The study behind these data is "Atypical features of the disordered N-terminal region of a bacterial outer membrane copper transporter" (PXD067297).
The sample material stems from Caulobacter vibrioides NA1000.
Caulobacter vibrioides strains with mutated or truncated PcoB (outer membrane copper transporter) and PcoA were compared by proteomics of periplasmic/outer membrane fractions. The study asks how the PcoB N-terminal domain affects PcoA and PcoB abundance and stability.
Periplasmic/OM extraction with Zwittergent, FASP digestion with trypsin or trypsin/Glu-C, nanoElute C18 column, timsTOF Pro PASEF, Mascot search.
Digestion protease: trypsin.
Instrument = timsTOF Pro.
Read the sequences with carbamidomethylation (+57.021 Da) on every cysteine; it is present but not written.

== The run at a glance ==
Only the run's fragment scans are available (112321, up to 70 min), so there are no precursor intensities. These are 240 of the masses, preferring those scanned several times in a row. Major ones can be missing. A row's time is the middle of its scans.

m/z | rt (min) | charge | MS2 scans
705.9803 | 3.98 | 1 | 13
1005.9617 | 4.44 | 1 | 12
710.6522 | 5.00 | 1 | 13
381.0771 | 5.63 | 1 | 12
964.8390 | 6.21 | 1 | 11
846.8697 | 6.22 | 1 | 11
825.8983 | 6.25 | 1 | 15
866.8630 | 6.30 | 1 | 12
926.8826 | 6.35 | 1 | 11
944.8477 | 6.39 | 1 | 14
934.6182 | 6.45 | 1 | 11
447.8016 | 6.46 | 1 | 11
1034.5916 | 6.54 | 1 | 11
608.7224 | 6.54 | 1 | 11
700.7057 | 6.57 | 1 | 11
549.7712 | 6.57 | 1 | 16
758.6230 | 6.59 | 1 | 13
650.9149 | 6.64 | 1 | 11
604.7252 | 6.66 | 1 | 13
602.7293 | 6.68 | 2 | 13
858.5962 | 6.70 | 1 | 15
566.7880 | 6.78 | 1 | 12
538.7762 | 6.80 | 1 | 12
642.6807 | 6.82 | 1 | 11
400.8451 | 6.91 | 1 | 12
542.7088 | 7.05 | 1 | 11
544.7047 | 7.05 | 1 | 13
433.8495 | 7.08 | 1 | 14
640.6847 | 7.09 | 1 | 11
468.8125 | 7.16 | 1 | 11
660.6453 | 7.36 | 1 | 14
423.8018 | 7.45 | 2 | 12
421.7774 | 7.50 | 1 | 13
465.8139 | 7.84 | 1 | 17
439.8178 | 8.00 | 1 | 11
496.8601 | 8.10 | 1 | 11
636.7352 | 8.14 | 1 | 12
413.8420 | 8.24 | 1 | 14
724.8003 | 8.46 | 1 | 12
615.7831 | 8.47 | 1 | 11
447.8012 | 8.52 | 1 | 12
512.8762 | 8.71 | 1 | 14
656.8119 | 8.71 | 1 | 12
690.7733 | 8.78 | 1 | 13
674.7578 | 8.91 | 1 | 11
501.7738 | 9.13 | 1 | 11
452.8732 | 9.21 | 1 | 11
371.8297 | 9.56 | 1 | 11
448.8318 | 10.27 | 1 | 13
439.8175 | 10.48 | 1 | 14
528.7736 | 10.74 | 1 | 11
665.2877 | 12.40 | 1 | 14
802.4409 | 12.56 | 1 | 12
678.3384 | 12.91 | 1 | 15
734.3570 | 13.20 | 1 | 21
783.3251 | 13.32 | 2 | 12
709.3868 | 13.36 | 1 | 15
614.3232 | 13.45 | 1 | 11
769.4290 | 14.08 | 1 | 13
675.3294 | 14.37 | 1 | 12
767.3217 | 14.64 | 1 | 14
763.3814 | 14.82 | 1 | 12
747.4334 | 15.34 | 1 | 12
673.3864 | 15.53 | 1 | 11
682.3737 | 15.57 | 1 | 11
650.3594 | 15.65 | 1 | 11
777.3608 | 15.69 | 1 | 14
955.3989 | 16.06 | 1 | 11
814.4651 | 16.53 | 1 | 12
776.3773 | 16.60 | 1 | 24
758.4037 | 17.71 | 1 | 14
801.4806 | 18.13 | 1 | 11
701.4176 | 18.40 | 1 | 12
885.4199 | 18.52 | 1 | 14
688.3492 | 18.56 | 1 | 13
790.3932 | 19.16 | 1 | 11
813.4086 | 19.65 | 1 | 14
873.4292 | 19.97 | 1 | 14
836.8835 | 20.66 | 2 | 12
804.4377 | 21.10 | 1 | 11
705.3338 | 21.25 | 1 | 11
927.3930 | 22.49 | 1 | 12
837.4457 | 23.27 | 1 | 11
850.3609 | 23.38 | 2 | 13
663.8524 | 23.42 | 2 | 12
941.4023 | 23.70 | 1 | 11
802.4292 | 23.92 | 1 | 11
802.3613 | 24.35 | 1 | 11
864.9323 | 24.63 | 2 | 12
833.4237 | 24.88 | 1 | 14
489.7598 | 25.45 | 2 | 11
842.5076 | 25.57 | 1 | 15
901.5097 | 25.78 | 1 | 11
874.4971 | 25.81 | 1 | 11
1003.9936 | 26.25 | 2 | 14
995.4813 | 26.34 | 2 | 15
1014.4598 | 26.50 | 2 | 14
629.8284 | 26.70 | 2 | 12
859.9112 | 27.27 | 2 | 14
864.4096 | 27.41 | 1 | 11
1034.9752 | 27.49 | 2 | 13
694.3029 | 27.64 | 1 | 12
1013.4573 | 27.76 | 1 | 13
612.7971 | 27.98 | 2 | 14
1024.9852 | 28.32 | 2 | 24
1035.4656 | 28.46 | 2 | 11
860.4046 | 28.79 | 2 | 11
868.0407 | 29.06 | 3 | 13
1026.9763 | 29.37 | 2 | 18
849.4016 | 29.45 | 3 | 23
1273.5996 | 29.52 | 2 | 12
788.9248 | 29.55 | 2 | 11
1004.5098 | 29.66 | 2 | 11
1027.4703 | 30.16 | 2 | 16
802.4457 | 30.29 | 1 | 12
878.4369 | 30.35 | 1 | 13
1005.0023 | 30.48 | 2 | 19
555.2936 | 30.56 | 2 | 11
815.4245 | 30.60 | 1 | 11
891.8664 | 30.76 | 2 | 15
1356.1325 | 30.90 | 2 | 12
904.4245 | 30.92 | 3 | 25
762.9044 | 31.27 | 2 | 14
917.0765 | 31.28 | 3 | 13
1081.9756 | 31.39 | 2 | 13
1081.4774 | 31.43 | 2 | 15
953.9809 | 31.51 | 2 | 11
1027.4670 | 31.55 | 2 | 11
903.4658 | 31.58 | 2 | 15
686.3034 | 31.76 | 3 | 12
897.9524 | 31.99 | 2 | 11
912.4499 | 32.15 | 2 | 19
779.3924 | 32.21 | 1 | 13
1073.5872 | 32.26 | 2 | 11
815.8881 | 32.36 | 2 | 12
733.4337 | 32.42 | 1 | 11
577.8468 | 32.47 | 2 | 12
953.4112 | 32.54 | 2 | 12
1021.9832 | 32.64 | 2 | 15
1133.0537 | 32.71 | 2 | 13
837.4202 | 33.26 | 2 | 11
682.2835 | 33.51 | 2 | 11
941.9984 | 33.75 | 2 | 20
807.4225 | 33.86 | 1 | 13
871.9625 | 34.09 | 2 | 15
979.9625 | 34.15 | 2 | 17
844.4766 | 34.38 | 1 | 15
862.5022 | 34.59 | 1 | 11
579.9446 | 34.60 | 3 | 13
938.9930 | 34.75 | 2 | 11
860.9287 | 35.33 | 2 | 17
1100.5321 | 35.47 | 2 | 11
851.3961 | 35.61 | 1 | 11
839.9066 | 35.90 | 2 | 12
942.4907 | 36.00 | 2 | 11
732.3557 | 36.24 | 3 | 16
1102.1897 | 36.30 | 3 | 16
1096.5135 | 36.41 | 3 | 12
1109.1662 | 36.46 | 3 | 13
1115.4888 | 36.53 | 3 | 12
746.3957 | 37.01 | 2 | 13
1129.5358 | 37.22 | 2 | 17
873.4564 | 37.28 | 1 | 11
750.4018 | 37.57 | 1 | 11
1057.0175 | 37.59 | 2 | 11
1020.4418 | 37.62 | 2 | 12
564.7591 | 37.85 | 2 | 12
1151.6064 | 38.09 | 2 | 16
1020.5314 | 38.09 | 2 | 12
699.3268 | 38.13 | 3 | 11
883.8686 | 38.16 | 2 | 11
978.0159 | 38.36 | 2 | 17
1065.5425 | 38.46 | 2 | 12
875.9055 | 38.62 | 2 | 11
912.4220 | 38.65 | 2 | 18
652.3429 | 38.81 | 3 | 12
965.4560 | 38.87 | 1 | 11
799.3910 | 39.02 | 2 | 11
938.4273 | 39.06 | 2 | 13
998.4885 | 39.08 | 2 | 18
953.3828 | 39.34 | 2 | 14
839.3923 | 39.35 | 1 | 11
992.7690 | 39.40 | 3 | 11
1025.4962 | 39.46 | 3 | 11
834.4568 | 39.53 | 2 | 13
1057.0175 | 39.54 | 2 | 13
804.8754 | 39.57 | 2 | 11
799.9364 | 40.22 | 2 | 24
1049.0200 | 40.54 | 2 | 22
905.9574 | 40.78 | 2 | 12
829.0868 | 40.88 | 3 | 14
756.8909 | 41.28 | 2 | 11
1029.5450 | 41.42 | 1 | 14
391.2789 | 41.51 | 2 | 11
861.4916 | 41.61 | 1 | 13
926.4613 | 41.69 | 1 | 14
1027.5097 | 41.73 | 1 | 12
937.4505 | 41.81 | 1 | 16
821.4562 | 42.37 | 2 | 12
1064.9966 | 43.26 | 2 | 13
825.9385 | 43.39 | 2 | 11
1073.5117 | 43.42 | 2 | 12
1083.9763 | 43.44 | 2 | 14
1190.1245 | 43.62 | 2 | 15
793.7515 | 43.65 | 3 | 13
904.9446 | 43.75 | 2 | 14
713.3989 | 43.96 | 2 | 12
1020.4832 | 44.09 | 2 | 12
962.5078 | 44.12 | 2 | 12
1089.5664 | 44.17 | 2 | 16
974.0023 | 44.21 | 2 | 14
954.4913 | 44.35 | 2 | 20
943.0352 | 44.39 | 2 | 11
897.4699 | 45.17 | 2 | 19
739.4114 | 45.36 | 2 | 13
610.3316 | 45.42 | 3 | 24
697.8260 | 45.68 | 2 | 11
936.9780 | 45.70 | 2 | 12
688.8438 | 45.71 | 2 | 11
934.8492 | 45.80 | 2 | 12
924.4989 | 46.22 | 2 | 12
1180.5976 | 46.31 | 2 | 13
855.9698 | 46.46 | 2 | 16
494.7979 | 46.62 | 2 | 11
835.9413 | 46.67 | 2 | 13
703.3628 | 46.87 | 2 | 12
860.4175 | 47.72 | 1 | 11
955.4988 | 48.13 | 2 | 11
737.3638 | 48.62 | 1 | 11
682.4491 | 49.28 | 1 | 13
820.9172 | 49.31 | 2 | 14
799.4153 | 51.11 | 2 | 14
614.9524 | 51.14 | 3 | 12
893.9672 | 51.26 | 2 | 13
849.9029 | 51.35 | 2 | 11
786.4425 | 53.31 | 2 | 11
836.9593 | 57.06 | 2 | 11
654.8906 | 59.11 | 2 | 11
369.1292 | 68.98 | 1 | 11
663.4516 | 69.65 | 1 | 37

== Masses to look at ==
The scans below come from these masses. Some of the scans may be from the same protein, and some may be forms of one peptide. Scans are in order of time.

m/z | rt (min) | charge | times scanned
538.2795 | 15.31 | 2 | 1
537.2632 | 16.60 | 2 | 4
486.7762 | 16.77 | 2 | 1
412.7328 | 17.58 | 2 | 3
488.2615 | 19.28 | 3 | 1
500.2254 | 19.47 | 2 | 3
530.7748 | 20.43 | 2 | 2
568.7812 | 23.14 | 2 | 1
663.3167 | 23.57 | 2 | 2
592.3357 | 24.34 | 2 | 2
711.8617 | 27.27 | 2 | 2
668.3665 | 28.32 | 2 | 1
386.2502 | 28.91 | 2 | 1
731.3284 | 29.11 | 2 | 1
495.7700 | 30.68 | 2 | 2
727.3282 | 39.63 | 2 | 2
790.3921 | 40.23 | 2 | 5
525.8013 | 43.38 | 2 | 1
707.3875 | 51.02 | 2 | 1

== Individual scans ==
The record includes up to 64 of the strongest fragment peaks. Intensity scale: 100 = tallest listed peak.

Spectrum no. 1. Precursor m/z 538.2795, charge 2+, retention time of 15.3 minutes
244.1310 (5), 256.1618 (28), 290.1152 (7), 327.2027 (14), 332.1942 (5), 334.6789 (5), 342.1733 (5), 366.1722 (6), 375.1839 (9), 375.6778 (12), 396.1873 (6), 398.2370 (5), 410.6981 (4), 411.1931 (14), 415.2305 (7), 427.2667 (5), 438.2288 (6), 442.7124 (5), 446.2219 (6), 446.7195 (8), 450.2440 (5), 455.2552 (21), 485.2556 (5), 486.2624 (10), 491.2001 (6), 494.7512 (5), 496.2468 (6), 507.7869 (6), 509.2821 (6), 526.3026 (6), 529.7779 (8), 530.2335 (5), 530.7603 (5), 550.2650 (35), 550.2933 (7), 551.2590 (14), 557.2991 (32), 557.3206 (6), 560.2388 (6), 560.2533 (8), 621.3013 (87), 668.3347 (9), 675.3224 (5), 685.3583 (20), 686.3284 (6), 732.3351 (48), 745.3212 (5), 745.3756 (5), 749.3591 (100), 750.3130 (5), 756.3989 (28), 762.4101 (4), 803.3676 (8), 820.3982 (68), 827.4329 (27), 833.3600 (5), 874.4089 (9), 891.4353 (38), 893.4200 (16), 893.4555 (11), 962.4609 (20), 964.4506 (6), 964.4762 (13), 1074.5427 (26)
Candidate: LAAAQAAM[+15.9949]ANK
Probability correct: 0.99
Alternatives: none close
Source protein: Pyruvate, phosphate dikinase (CCNA_01538, A0A0H3C7L8)
Peak assignments:
- 244.1310: y2-NH3
- 256.1618: b3
- 290.1152: internal-AAM[+15.9949]
- 327.2027: b4
- 332.1942: y3
- 375.1839: y7(2+)
- 410.6981: y8(2+)
- 415.2305: y4-CH4SO
- 427.2667: a5
- 438.2288: b5-NH3
- 446.2219: y9(2+)
- 455.2552: b5
- 526.3026: b6
- 550.2650: y5
- 621.3013: y6
- 685.3583: y7-CH4SO
- 732.3351: y7-NH3
- 749.3591: y7
- 756.3989: y8-CH4SO
- 803.3676: y8-NH3
- 820.3982: y8
- 827.4329: y9-CH4SO
- 874.4089: y9-NH3
- 891.4353: y9
- 962.4609: y10

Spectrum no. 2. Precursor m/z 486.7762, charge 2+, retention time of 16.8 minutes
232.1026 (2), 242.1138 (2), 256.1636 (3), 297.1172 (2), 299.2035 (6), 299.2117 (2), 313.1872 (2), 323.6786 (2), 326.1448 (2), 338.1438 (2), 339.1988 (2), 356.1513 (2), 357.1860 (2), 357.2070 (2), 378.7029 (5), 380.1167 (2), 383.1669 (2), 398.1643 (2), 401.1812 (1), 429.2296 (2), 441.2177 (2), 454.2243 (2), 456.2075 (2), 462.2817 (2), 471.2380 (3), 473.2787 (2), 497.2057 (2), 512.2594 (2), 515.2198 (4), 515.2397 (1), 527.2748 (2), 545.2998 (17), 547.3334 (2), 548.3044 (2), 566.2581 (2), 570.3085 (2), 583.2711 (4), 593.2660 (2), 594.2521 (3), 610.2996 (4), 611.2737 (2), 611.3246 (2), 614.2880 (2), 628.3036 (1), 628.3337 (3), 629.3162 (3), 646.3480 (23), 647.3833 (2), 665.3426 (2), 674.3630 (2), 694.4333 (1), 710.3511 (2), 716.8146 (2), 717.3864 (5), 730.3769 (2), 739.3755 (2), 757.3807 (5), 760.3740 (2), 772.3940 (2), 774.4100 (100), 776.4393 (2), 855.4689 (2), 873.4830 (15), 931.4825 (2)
Candidate: VVGATGNNLK
Probability correct: 0.99
Alternatives: none close
Source protein: UvrABC system protein A (uvrA, A0A0H3CB72)
Peak assignments:
- 256.1636: b3
- 323.6786: y6(2+)
- 357.2070: y3-NH3
- 378.7029: y8-H2O(2+)
- 545.2998: y5
- 628.3337: y6-H2O
- 629.3162: y6-NH3
- 646.3480: y6
- 717.3864: y7
- 757.3807: y8-NH3
- 774.4100: y8
- 855.4689: y9-H2O
- 873.4830: y9

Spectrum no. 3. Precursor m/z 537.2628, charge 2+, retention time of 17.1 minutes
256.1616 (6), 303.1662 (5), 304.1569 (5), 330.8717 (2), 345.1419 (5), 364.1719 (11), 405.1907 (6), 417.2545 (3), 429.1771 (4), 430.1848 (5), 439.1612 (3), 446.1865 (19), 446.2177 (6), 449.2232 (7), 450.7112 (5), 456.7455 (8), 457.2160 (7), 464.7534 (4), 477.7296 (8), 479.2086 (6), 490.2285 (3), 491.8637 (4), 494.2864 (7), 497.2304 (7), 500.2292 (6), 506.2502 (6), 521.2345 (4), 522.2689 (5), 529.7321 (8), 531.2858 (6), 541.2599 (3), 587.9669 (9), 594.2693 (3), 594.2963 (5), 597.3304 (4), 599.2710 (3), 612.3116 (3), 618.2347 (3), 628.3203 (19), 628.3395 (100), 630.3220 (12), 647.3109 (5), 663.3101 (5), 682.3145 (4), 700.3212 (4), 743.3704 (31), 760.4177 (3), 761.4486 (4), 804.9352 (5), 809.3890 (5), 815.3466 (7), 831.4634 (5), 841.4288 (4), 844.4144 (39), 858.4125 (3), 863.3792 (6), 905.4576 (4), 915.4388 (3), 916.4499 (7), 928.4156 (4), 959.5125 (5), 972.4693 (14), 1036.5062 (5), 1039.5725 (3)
Candidate: TGATDPNLER
Probability correct: 0.99
Alternatives: none close
Source protein: DUF2336 domain-containing protein (CCNA_00997, A0A0H3C584)
Peak assignments:
- 304.1569: y2
- 345.1419: internal-GATD
- 446.1865: b5
- 449.2232: y8-H2O(2+)
- 477.7296: y9-H2O(2+)
- 531.2858: y4
- 628.3395: y5
- 743.3704: y6
- 844.4144: y7
- 915.4388: y8
- 972.4693: y9

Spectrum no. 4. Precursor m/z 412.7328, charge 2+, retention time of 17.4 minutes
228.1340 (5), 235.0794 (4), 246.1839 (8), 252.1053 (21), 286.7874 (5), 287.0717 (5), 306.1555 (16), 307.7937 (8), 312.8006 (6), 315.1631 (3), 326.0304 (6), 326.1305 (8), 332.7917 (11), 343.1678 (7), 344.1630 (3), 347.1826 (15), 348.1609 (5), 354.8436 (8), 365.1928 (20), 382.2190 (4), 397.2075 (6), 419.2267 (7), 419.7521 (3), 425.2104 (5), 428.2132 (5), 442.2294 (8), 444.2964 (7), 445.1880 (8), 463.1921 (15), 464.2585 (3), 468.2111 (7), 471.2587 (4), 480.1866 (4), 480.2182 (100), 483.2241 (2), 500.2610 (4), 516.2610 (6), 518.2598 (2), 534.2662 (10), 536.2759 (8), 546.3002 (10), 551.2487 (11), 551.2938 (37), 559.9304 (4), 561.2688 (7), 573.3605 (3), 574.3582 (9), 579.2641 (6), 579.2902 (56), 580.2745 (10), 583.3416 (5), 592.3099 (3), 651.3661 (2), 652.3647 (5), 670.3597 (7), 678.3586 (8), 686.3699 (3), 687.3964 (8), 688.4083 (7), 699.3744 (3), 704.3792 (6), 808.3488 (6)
Candidate: HNLDVVK
Probability correct: 0.98
Alternatives: none close
Source protein: UvrABC system protein A (uvrA, A0A0H3CB72)
Peak assignments:
- 228.1340: internal-NL
- 235.0794: b2-NH3
- 246.1839: y2
- 252.1053: b2
- 347.1826: b3-H2O
- 348.1609: b3-NH3
- 365.1928: b3
- 442.2294: internal-NLDV
- 463.1921: b4-NH3
- 480.2182: b4
- 551.2938: a5
- 561.2688: b5-H2O
- 573.3605: y5
- 579.2902: b5
- 678.3586: b6
- 687.3964: y6

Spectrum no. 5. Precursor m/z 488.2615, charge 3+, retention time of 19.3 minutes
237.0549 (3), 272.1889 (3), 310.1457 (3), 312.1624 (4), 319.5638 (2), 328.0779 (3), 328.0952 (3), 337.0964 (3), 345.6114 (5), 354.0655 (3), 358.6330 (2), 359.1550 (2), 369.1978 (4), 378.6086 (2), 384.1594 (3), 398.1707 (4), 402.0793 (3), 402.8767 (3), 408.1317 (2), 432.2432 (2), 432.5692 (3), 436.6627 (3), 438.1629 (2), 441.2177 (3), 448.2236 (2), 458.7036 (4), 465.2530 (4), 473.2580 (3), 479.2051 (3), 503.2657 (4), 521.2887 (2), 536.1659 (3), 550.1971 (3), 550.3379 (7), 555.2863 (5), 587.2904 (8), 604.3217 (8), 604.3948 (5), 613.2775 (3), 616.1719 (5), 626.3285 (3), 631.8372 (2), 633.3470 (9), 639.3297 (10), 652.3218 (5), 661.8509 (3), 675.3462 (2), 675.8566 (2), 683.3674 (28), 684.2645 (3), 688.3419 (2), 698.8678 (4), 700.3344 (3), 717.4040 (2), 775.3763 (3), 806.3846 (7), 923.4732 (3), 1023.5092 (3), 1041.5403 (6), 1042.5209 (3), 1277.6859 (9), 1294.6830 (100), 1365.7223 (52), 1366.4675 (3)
Candidate: no reliable match

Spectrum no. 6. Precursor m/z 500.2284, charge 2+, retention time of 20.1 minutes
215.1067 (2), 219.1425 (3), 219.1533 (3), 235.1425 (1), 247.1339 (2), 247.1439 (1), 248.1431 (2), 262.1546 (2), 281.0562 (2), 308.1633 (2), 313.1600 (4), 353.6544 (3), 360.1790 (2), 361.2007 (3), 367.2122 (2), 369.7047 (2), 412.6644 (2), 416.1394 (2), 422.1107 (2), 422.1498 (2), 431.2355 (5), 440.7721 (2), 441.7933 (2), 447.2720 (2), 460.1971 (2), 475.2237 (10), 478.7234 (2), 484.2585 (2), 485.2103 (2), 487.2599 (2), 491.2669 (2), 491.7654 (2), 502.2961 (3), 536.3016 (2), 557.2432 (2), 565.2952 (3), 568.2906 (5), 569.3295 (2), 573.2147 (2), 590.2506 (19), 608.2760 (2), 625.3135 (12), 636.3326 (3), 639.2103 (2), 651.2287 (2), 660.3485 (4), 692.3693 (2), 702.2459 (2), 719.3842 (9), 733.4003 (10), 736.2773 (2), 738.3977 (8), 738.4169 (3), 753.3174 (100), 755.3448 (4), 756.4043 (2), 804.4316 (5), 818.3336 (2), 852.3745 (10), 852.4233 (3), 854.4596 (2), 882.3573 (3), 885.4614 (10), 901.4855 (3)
Candidate: FVYDDNAR
Probability correct: 0.98
Alternatives: none close
Source protein: UvrABC system protein A (uvrA, A0A0H3CB72)
Peak assignments:
- 219.1533: a2
- 247.1439: b2
- 416.1394: internal-DDNA
- 475.2237: y4
- 590.2506: y5
- 736.2773: y6-NH3
- 753.3174: y6
- 852.3745: y7

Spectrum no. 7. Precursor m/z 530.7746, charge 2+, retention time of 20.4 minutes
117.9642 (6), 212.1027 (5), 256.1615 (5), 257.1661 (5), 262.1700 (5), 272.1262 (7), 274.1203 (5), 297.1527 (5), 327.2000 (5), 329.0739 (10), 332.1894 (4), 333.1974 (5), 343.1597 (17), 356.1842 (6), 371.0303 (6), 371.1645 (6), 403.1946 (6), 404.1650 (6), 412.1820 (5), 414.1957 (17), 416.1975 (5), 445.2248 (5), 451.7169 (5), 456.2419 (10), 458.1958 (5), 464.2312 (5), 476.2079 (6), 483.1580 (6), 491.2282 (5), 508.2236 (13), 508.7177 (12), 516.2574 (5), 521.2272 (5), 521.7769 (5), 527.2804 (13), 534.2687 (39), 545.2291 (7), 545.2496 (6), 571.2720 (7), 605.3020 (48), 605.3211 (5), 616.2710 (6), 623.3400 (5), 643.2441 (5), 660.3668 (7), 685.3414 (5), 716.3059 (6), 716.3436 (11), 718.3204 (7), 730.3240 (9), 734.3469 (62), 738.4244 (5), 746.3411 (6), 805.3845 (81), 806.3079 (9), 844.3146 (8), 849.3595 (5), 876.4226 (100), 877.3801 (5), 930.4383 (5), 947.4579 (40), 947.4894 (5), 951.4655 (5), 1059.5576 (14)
Against scan 1, the neutral mass is about 15.01 Da lighter. Recurring here: that scan's b3, b4 and y3. Moved by the same mass, divided by the ion's charge: scan 1's y7 to 734.3469, y8 to 805.3845, y8(2+) to 403.1946, y9 to 876.4226, y10 to 947.4579.
Candidate: LAAAQ[+0.9840]AAMANK
Probability correct: 0.99
Alternatives: none close
Source protein: Pyruvate, phosphate dikinase (CCNA_01538, A0A0H3C7L8)
Peak assignments:
- 256.1615: b3
- 274.1203: internal-AAM
- 327.2000: b4
- 332.1894: y3
- 343.1597: internal-AAAQ[+0.9840]
- 403.1946: y8(2+)
- 456.2419: b5
- 527.2804: b6
- 534.2687: y5
- 605.3020: y6
- 734.3469: y7
- 805.3845: y8
- 876.4226: y9
- 930.4383: y10-NH3
- 947.4579: y10

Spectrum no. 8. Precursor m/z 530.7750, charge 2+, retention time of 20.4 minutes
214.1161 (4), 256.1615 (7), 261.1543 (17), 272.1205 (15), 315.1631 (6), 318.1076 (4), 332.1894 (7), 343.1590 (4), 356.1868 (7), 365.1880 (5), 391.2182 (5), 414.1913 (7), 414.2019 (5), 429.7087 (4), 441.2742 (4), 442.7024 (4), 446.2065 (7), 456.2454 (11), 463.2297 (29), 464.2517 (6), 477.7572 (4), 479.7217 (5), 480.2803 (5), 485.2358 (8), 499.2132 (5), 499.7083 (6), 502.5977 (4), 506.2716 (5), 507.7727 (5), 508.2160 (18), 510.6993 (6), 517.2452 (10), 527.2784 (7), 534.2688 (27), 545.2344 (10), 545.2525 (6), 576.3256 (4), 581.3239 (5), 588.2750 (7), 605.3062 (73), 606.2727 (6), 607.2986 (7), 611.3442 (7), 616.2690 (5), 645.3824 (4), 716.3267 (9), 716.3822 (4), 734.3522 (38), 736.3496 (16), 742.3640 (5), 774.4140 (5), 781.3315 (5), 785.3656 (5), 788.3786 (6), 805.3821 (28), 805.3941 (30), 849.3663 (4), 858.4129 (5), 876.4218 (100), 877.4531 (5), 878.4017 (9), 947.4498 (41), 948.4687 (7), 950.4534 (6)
The same precursor as scan 7 and at about the same time. Recurring here: scan 7's b6, y3, y5, y6, y7, y8, y9 and y10.
Candidate: LAAAQ[+0.9840]AAMANK
Probability correct: 0.99
Alternatives: none close
Source protein: Pyruvate, phosphate dikinase (CCNA_01538, A0A0H3C7L8)
Peak assignments:
- 214.1161: internal-AAA
- 256.1615: b3
- 261.1543: y2
- 272.1205: internal-AAQ[+0.9840]
- 315.1631: y3-NH3
- 332.1894: y3
- 343.1590: internal-AAAQ[+0.9840]
- 446.2065: y4-NH3
- 456.2454: b5
- 463.2297: y4
- 517.2452: y5-NH3
- 527.2784: b6
- 534.2688: y5
- 588.2750: y6-NH3
- 605.3062: y6
- 734.3522: y7
- 805.3821: y8
- 876.4218: y9
- 947.4498: y10

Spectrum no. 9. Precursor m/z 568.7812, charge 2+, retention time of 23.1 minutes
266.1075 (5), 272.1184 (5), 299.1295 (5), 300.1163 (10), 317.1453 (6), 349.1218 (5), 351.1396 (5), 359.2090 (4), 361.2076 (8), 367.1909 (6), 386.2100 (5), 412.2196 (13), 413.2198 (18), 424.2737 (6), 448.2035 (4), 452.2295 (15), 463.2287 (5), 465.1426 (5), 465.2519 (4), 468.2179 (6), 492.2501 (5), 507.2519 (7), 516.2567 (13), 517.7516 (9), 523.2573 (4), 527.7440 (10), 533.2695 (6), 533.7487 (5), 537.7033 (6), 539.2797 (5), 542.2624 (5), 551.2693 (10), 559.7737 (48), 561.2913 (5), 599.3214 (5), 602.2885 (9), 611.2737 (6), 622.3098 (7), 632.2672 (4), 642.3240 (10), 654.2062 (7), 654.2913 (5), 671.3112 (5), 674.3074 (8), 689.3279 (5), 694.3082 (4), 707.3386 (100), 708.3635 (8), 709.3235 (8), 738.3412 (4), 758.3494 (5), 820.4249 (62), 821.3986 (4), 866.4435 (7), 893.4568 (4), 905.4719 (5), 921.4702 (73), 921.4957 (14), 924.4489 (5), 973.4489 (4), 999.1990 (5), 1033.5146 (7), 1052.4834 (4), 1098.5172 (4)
Candidate: SQTISQMVDK
Probability correct: 0.99
Alternatives: none close
Source protein: UvrABC system protein A (uvrA, A0A0H3CB72)
Peak assignments:
- 300.1163: b3-NH3
- 317.1453: b3
- 361.2076: y3
- 412.2196: b4-H2O
- 452.2295: y8-H2O(2+)
- 492.2501: y4
- 559.7737: prec-H2O(2+)
- 689.3279: y6-H2O
- 707.3386: y6
- 758.3494: b7-H2O
- 820.4249: y7
- 921.4702: y8

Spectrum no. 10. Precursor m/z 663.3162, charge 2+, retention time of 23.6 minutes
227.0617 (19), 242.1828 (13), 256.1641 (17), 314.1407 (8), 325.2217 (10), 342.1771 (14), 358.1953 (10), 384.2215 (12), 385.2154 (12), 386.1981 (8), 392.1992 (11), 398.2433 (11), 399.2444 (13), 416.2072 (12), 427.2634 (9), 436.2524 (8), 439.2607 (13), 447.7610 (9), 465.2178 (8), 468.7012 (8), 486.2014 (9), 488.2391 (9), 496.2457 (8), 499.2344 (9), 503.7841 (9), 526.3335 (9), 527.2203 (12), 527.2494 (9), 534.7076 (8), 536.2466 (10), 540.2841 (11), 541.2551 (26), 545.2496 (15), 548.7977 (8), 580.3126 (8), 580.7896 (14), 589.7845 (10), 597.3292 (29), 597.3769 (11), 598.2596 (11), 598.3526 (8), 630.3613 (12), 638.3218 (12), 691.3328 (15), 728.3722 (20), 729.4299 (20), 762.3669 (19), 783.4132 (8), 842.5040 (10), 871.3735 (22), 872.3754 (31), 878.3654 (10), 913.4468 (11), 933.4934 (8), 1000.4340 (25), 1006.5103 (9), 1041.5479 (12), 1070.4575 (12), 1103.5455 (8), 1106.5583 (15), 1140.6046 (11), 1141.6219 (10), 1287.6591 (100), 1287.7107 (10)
Against scan 1, the neutral mass is about 250.07 Da heavier. Recurring here: scan 1's b3. Shifted by that mass: scan 1's y6 to 871.3735 (y8 here), y8 to 1070.4575 (y10 here).
Candidate: LAAAQAAMANKVE with a potassium ion in place of a proton (+37.956 Da); the site is not settled
Probability correct: 0.90
Alternatives: none close
Source protein: Pyruvate, phosphate dikinase (CCNA_01538, A0A0H3C7L8)
Peak assignments:
- 256.1641: b3
- 527.2203: y4
- 580.3126: b7-NH3
- 597.3292: b7
- 598.2596: y5
- 728.3722: b8
- 871.3735: y8
- 913.4468: b10
- 1041.5479: b11
- 1070.4575: y10
- 1140.6046: b12

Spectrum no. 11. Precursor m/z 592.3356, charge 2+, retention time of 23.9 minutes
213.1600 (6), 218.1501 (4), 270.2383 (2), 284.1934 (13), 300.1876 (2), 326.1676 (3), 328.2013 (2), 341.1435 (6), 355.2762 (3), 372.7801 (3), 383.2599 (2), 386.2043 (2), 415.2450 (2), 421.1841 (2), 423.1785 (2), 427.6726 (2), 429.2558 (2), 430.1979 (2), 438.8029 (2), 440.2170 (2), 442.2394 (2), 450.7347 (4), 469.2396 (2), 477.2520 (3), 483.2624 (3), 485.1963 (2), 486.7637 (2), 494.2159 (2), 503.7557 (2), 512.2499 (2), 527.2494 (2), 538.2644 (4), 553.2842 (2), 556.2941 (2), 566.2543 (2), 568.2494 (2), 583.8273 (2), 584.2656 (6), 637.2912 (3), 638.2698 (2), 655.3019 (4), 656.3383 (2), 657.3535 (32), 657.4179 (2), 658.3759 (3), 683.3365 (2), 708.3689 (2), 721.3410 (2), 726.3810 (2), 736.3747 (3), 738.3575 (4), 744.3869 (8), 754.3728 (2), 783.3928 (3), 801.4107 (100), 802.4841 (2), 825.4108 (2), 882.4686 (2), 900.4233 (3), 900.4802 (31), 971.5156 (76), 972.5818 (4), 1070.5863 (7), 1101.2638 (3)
Candidate: IVAVGSPQDVAK
Probability correct: 0.99
Alternatives: none close
Source protein: UvrABC system protein A (uvrA, A0A0H3CB72)
Peak assignments:
- 213.1600: b2
- 218.1501: y2
- 284.1934: b3
- 300.1876: y3-NH3
- 341.1435: internal-PQD
- 383.2599: b4
- 440.2170: internal-PQDV
- 477.2520: y10-H2O(2+)
- 583.8273: prec-NH3(2+)
- 657.3535: y6
- 726.3810: y7-H2O
- 744.3869: y7
- 783.3928: y8-H2O
- 801.4107: y8
- 882.4686: y9-H2O
- 900.4802: y9
- 971.5156: y10
- 1070.5863: y11

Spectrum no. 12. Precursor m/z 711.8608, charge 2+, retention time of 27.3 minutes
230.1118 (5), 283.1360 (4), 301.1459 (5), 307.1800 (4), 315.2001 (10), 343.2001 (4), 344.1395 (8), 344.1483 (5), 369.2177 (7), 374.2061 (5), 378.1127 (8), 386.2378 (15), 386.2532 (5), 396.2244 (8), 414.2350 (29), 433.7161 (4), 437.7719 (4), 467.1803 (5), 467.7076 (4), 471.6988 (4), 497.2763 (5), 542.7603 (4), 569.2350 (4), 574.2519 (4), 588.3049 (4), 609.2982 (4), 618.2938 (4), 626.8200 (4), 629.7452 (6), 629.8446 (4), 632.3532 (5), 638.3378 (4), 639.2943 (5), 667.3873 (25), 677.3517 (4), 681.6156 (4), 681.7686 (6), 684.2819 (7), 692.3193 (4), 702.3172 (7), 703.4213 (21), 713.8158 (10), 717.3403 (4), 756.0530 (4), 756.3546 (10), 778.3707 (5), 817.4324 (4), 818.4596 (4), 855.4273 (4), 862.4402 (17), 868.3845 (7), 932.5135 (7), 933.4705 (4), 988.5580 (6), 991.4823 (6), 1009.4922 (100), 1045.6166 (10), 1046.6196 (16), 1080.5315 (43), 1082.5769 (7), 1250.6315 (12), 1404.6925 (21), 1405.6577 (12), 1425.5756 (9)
Candidate: ATGIAPRPPAIDDE
Probability correct: 0.99
Alternatives: none close
Source protein: Palmitoyl-protein thioesterase ABHD10, mitochondrial (CCNA_01105, A0A0H3C5J8)
Peak assignments:
- 230.1118: b3
- 315.2001: a4
- 343.2001: b4
- 374.2061: b8-NH3(2+)
- 378.1127: y3
- 386.2378: a5
- 396.2244: b5-H2O
- 414.2350: b5
- 588.3049: y11-H2O(2+)
- 638.3378: b13(2+)
- 667.3873: b7
- 932.5135: b10
- 991.4823: y9-H2O
- 1009.4922: y9
- 1045.6166: b11
- 1080.5315: y10
- 1250.6315: y12

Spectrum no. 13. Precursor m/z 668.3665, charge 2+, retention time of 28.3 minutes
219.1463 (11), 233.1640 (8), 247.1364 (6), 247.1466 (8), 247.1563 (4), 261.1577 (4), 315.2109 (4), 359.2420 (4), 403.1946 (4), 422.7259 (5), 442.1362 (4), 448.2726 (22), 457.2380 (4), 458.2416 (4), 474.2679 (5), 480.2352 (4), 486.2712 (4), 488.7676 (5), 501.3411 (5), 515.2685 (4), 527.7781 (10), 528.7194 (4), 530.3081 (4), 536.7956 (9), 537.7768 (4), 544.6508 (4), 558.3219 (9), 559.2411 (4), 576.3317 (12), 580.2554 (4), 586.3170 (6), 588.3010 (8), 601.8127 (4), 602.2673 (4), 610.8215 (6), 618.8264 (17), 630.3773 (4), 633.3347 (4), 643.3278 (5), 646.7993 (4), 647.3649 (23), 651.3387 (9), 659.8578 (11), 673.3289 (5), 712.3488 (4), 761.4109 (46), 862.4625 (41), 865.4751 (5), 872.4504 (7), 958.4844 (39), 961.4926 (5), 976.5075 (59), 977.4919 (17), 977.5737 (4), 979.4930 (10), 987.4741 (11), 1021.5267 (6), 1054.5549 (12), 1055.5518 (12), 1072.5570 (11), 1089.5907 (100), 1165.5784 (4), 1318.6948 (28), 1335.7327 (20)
Candidate: VFLNTNAQSTLK
Probability correct: 0.99
Alternatives: none close
Source protein: Crossover junction endodeoxyribonuclease RuvC (ruvC, Q9A3G6)
Peak assignments:
- 219.1463: a2
- 233.1640: internal-FL-CO
- 247.1466: b2
- 261.1577: internal-FL
- 422.7259: y8-H2O(2+)
- 448.2726: y4
- 457.2380: b4-NH3
- 474.2679: b4
- 480.2352: y9-NH3(2+)
- 536.7956: y10-NH3(2+)
- 558.3219: y5-H2O
- 576.3317: y5
- 618.8264: y11(2+)
- 647.3649: y6
- 659.8578: prec-NH3(2+)
- 761.4109: y7
- 862.4625: y8
- 958.4844: y9-H2O
- 976.5075: y9
- 1072.5570: y10-NH3
- 1089.5907: y10

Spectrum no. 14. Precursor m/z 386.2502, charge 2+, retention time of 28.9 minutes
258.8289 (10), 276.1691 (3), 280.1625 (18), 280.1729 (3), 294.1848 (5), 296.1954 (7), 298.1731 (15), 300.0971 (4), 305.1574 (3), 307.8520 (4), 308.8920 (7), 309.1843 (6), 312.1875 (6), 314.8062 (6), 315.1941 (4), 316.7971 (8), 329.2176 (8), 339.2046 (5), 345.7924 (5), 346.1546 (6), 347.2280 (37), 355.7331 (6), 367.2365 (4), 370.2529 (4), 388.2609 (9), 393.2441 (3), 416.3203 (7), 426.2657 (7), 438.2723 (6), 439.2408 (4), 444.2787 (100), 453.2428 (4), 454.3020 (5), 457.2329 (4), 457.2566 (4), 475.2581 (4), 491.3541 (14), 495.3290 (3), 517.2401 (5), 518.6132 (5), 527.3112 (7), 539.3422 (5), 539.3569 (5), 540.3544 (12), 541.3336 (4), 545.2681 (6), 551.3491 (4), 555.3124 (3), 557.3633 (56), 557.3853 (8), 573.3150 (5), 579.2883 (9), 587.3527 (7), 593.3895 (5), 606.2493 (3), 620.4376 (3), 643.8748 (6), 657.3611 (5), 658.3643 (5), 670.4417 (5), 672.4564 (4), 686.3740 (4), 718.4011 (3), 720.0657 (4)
Candidate: TLLPTVK
Probability correct: 0.95
Alternatives: none close
Source protein: L-sorbosone dehydrogenase (CCNA_00817, A0A0H3C4N5)
Peak assignments:
- 329.2176: y3-H2O
- 347.2280: y3
- 426.2657: y4-H2O
- 444.2787: y4
- 539.3569: y5-H2O
- 557.3633: y5
- 670.4417: y6

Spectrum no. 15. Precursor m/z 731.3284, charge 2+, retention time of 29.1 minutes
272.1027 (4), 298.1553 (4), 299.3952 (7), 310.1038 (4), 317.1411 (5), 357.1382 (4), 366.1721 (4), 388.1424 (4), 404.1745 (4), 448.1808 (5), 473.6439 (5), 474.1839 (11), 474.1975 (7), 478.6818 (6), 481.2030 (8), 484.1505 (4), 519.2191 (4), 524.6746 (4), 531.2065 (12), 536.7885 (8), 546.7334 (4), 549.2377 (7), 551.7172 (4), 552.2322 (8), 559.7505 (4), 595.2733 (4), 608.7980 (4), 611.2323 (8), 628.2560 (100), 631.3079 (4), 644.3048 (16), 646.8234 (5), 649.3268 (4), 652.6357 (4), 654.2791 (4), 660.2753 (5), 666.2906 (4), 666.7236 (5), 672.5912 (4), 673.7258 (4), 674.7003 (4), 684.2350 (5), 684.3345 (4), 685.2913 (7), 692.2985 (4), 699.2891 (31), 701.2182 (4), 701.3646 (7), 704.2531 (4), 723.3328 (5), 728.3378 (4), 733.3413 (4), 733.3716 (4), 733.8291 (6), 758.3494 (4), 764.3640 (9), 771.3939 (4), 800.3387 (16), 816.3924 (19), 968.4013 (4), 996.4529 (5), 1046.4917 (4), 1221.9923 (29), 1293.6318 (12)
Candidate: SASAMTLTAPGPNDE
Probability correct: 0.99
Alternatives: none close
Source protein: Putative NAD(P)H nitroreductase (CCNA_02736, A0A0H3CCZ5)
Peak assignments:
- 317.1411: b4
- 448.1808: b5
- 474.1839: y4
- 481.2030: internal-PGPND
- 531.2065: y5
- 549.2377: b6
- 611.2323: y6-NH3
- 628.2560: y6
- 644.3048: b7-H2O
- 699.2891: y7
- 800.3387: y8
- 816.3924: b9-H2O
- 996.4529: y10-H2O

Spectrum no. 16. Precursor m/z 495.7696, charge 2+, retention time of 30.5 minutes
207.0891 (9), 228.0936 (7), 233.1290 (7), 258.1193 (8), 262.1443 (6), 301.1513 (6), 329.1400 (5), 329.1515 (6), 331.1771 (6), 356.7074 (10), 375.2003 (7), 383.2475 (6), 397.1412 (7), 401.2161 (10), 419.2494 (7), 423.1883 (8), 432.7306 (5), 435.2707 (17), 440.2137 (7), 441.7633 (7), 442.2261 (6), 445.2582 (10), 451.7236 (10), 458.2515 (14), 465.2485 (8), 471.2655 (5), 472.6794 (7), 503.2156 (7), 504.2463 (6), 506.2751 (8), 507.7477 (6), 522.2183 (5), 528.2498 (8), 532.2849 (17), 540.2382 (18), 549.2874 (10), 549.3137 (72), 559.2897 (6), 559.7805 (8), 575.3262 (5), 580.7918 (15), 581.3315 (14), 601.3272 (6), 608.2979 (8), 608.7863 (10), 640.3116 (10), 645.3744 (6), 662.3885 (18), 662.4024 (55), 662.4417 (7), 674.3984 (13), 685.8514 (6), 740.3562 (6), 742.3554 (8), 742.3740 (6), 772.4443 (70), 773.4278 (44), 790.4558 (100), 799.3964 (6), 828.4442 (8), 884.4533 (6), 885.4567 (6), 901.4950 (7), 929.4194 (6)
Candidate: AEQLNFIR
Probability correct: 0.98
Alternatives: none close
Source protein: UvrABC system protein A (uvrA, A0A0H3CB72)
Peak assignments:
- 301.1513: a3
- 329.1400: b3
- 375.2003: internal-LNF
- 435.2707: y3
- 442.2261: b4
- 532.2849: y4-NH3
- 549.3137: y4
- 645.3744: y5-NH3
- 662.4024: y5
- 773.4278: y6-NH3
- 790.4558: y6
- 799.3964: b7-NH3
- 901.4950: y7-H2O

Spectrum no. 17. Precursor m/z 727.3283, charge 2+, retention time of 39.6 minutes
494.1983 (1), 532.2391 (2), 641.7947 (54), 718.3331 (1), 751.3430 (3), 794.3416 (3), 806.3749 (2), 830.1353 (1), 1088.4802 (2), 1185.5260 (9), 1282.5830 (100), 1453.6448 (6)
Candidate: unassigned

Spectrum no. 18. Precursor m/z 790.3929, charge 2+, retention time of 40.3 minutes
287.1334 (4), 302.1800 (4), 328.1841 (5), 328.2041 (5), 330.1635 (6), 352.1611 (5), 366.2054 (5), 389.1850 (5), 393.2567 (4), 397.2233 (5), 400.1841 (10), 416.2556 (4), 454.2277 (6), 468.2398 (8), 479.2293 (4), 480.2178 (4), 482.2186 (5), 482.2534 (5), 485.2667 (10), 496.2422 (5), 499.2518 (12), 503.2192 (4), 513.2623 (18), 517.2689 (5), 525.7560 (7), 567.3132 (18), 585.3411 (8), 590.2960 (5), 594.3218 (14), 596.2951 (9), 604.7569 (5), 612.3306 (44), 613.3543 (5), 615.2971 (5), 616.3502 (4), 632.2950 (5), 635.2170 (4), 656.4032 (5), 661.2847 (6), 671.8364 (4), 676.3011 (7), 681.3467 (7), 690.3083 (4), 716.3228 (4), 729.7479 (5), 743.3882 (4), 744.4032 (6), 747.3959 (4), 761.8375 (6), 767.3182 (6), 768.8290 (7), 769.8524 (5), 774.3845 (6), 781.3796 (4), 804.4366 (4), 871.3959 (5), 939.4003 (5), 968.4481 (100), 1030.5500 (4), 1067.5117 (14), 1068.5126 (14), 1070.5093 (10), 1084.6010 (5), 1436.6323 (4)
Candidate: LGNDLVPDYMTSVR
Probability correct: 0.80
Alternatives: none close
Source protein: L-sorbosone dehydrogenase (CCNA_00817, A0A0H3C4N5), if the peptide is right
Peak assignments:
- 328.1841: internal-DLV
- 400.1841: b4
- 485.2667: a5
- 496.2422: b5-NH3
- 513.2623: b5
- 525.7560: y9-NH3(2+)
- 594.3218: b6-H2O
- 612.3306: b6
- 781.3796: prec-H2O(2+)
- 871.3959: y7
- 968.4481: y8
- 1067.5117: y9
- 1068.5126: y9+i

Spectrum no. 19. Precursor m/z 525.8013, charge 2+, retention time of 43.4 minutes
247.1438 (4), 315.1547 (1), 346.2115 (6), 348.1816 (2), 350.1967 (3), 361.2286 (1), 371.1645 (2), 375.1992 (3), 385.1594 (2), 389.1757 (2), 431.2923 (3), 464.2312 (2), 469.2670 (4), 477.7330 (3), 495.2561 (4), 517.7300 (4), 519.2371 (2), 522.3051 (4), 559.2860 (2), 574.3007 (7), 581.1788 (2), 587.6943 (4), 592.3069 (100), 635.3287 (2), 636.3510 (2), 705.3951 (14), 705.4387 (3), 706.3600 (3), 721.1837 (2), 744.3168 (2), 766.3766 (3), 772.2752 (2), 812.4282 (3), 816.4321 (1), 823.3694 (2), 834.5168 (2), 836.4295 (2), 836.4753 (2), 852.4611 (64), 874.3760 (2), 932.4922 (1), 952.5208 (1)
Candidate: VVFIPFSGGK
Probability correct: 0.99
Alternatives: none close
Source protein: L-sorbosone dehydrogenase (CCNA_00817, A0A0H3C4N5)
Peak assignments:
- 247.1438: internal-VF
- 346.2115: b3
- 495.2561: y5
- 574.3007: y6-H2O
- 592.3069: y6
- 705.3951: y7
- 852.4611: y8

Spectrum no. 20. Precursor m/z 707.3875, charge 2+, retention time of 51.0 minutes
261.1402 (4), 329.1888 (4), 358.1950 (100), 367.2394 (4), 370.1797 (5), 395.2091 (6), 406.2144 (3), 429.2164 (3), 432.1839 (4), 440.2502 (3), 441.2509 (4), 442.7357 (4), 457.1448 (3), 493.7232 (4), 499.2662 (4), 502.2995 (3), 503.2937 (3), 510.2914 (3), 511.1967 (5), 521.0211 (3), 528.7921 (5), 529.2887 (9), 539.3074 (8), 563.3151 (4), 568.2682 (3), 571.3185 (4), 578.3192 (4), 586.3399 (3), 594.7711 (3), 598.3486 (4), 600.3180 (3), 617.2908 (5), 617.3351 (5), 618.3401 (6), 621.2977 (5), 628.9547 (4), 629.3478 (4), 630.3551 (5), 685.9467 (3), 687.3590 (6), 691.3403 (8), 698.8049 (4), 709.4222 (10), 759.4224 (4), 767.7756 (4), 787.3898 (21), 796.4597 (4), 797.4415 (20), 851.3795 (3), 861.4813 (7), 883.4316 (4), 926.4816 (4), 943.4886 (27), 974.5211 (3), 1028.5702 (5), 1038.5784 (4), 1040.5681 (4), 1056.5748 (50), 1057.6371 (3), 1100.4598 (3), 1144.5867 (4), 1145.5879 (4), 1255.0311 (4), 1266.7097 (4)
Candidate: VGIPYSPATGLPIE
Probability correct: 0.99
Alternatives: none close
Source protein: UvrABC system protein A (uvrA, A0A0H3CB72)
Peak assignments:
- 261.1402: y2
- 358.1950: y3
- 367.2394: b4
- 440.2502: internal-PATGL
- 510.2914: y5-H2O
- 617.2908: internal-PYSPAT
- 617.3351: b6
- 629.3478: y6
- 797.4415: y8
- 943.4886: b10
- 1038.5784: b11-H2O
- 1056.5748: b11
- 1144.5867: y11
- 1145.5879: y11+i
- 1266.7097: b13

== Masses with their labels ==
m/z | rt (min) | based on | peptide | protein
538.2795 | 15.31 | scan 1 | LAAAQAAM[+15.9949]ANK | Pyruvate, phosphate dikinase (A0A0H3C7L8)
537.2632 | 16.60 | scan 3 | TGATDPNLER | DUF2336 domain-containing protein (A0A0H3C584)
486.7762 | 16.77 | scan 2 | VVGATGNNLK | uvrA
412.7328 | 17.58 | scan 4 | HNLDVVK | uvrA
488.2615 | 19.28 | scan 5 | unknown | -
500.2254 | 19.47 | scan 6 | FVYDDNAR | uvrA
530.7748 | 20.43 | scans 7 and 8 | LAAAQ[+0.9840]AAMANK | Pyruvate, phosphate dikinase (A0A0H3C7L8)
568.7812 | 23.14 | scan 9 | SQTISQMVDK | uvrA
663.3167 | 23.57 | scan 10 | LAAAQAAMANKVE + a potassium ion in place of a proton (+37.956 Da) (site open) | Pyruvate, phosphate dikinase (A0A0H3C7L8)
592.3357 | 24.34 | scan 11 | IVAVGSPQDVAK | uvrA
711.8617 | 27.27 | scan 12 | ATGIAPRPPAIDDE | Palmitoyl-protein thioesterase ABHD10, mitochondrial (A0A0H3C5J8)
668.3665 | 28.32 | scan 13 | VFLNTNAQSTLK | ruvC
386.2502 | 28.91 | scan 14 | TLLPTVK | L-sorbosone dehydrogenase (A0A0H3C4N5)
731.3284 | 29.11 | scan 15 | SASAMTLTAPGPNDE | Putative NAD(P)H nitroreductase (A0A0H3CCZ5)
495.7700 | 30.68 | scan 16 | AEQLNFIR | uvrA
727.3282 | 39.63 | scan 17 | unknown | -
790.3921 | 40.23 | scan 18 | LGNDLVPDYMTSVR (uncertain) | L-sorbosone dehydrogenase (A0A0H3C4N5), if the peptide is right
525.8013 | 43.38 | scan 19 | VVFIPFSGGK | L-sorbosone dehydrogenase (A0A0H3C4N5)
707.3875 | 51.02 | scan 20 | VGIPYSPATGLPIE | uvrA

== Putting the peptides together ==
- Scans 1, 7, 8 and 10: 2 peptides of Pyruvate, phosphate dikinase (CCNA_01538, A0A0H3C7L8). These scans cover residues 884-896 of its 896 residues.
- Scans 2, 4, 6, 9, 11, 16 and 20: 7 peptides of UvrABC system protein A (uvrA, A0A0H3CB72). These scans cover residues 2-9, 119-142, 367-374, 625-634, 899-905 and 924-935 of its 968 residues.
- Scans 14 and 19: 2 peptides of L-sorbosone dehydrogenase (CCNA_00817, A0A0H3C4N5). These scans cover residues 46-52 and 382-391 of its 442 residues. Scan 18 may belong here too.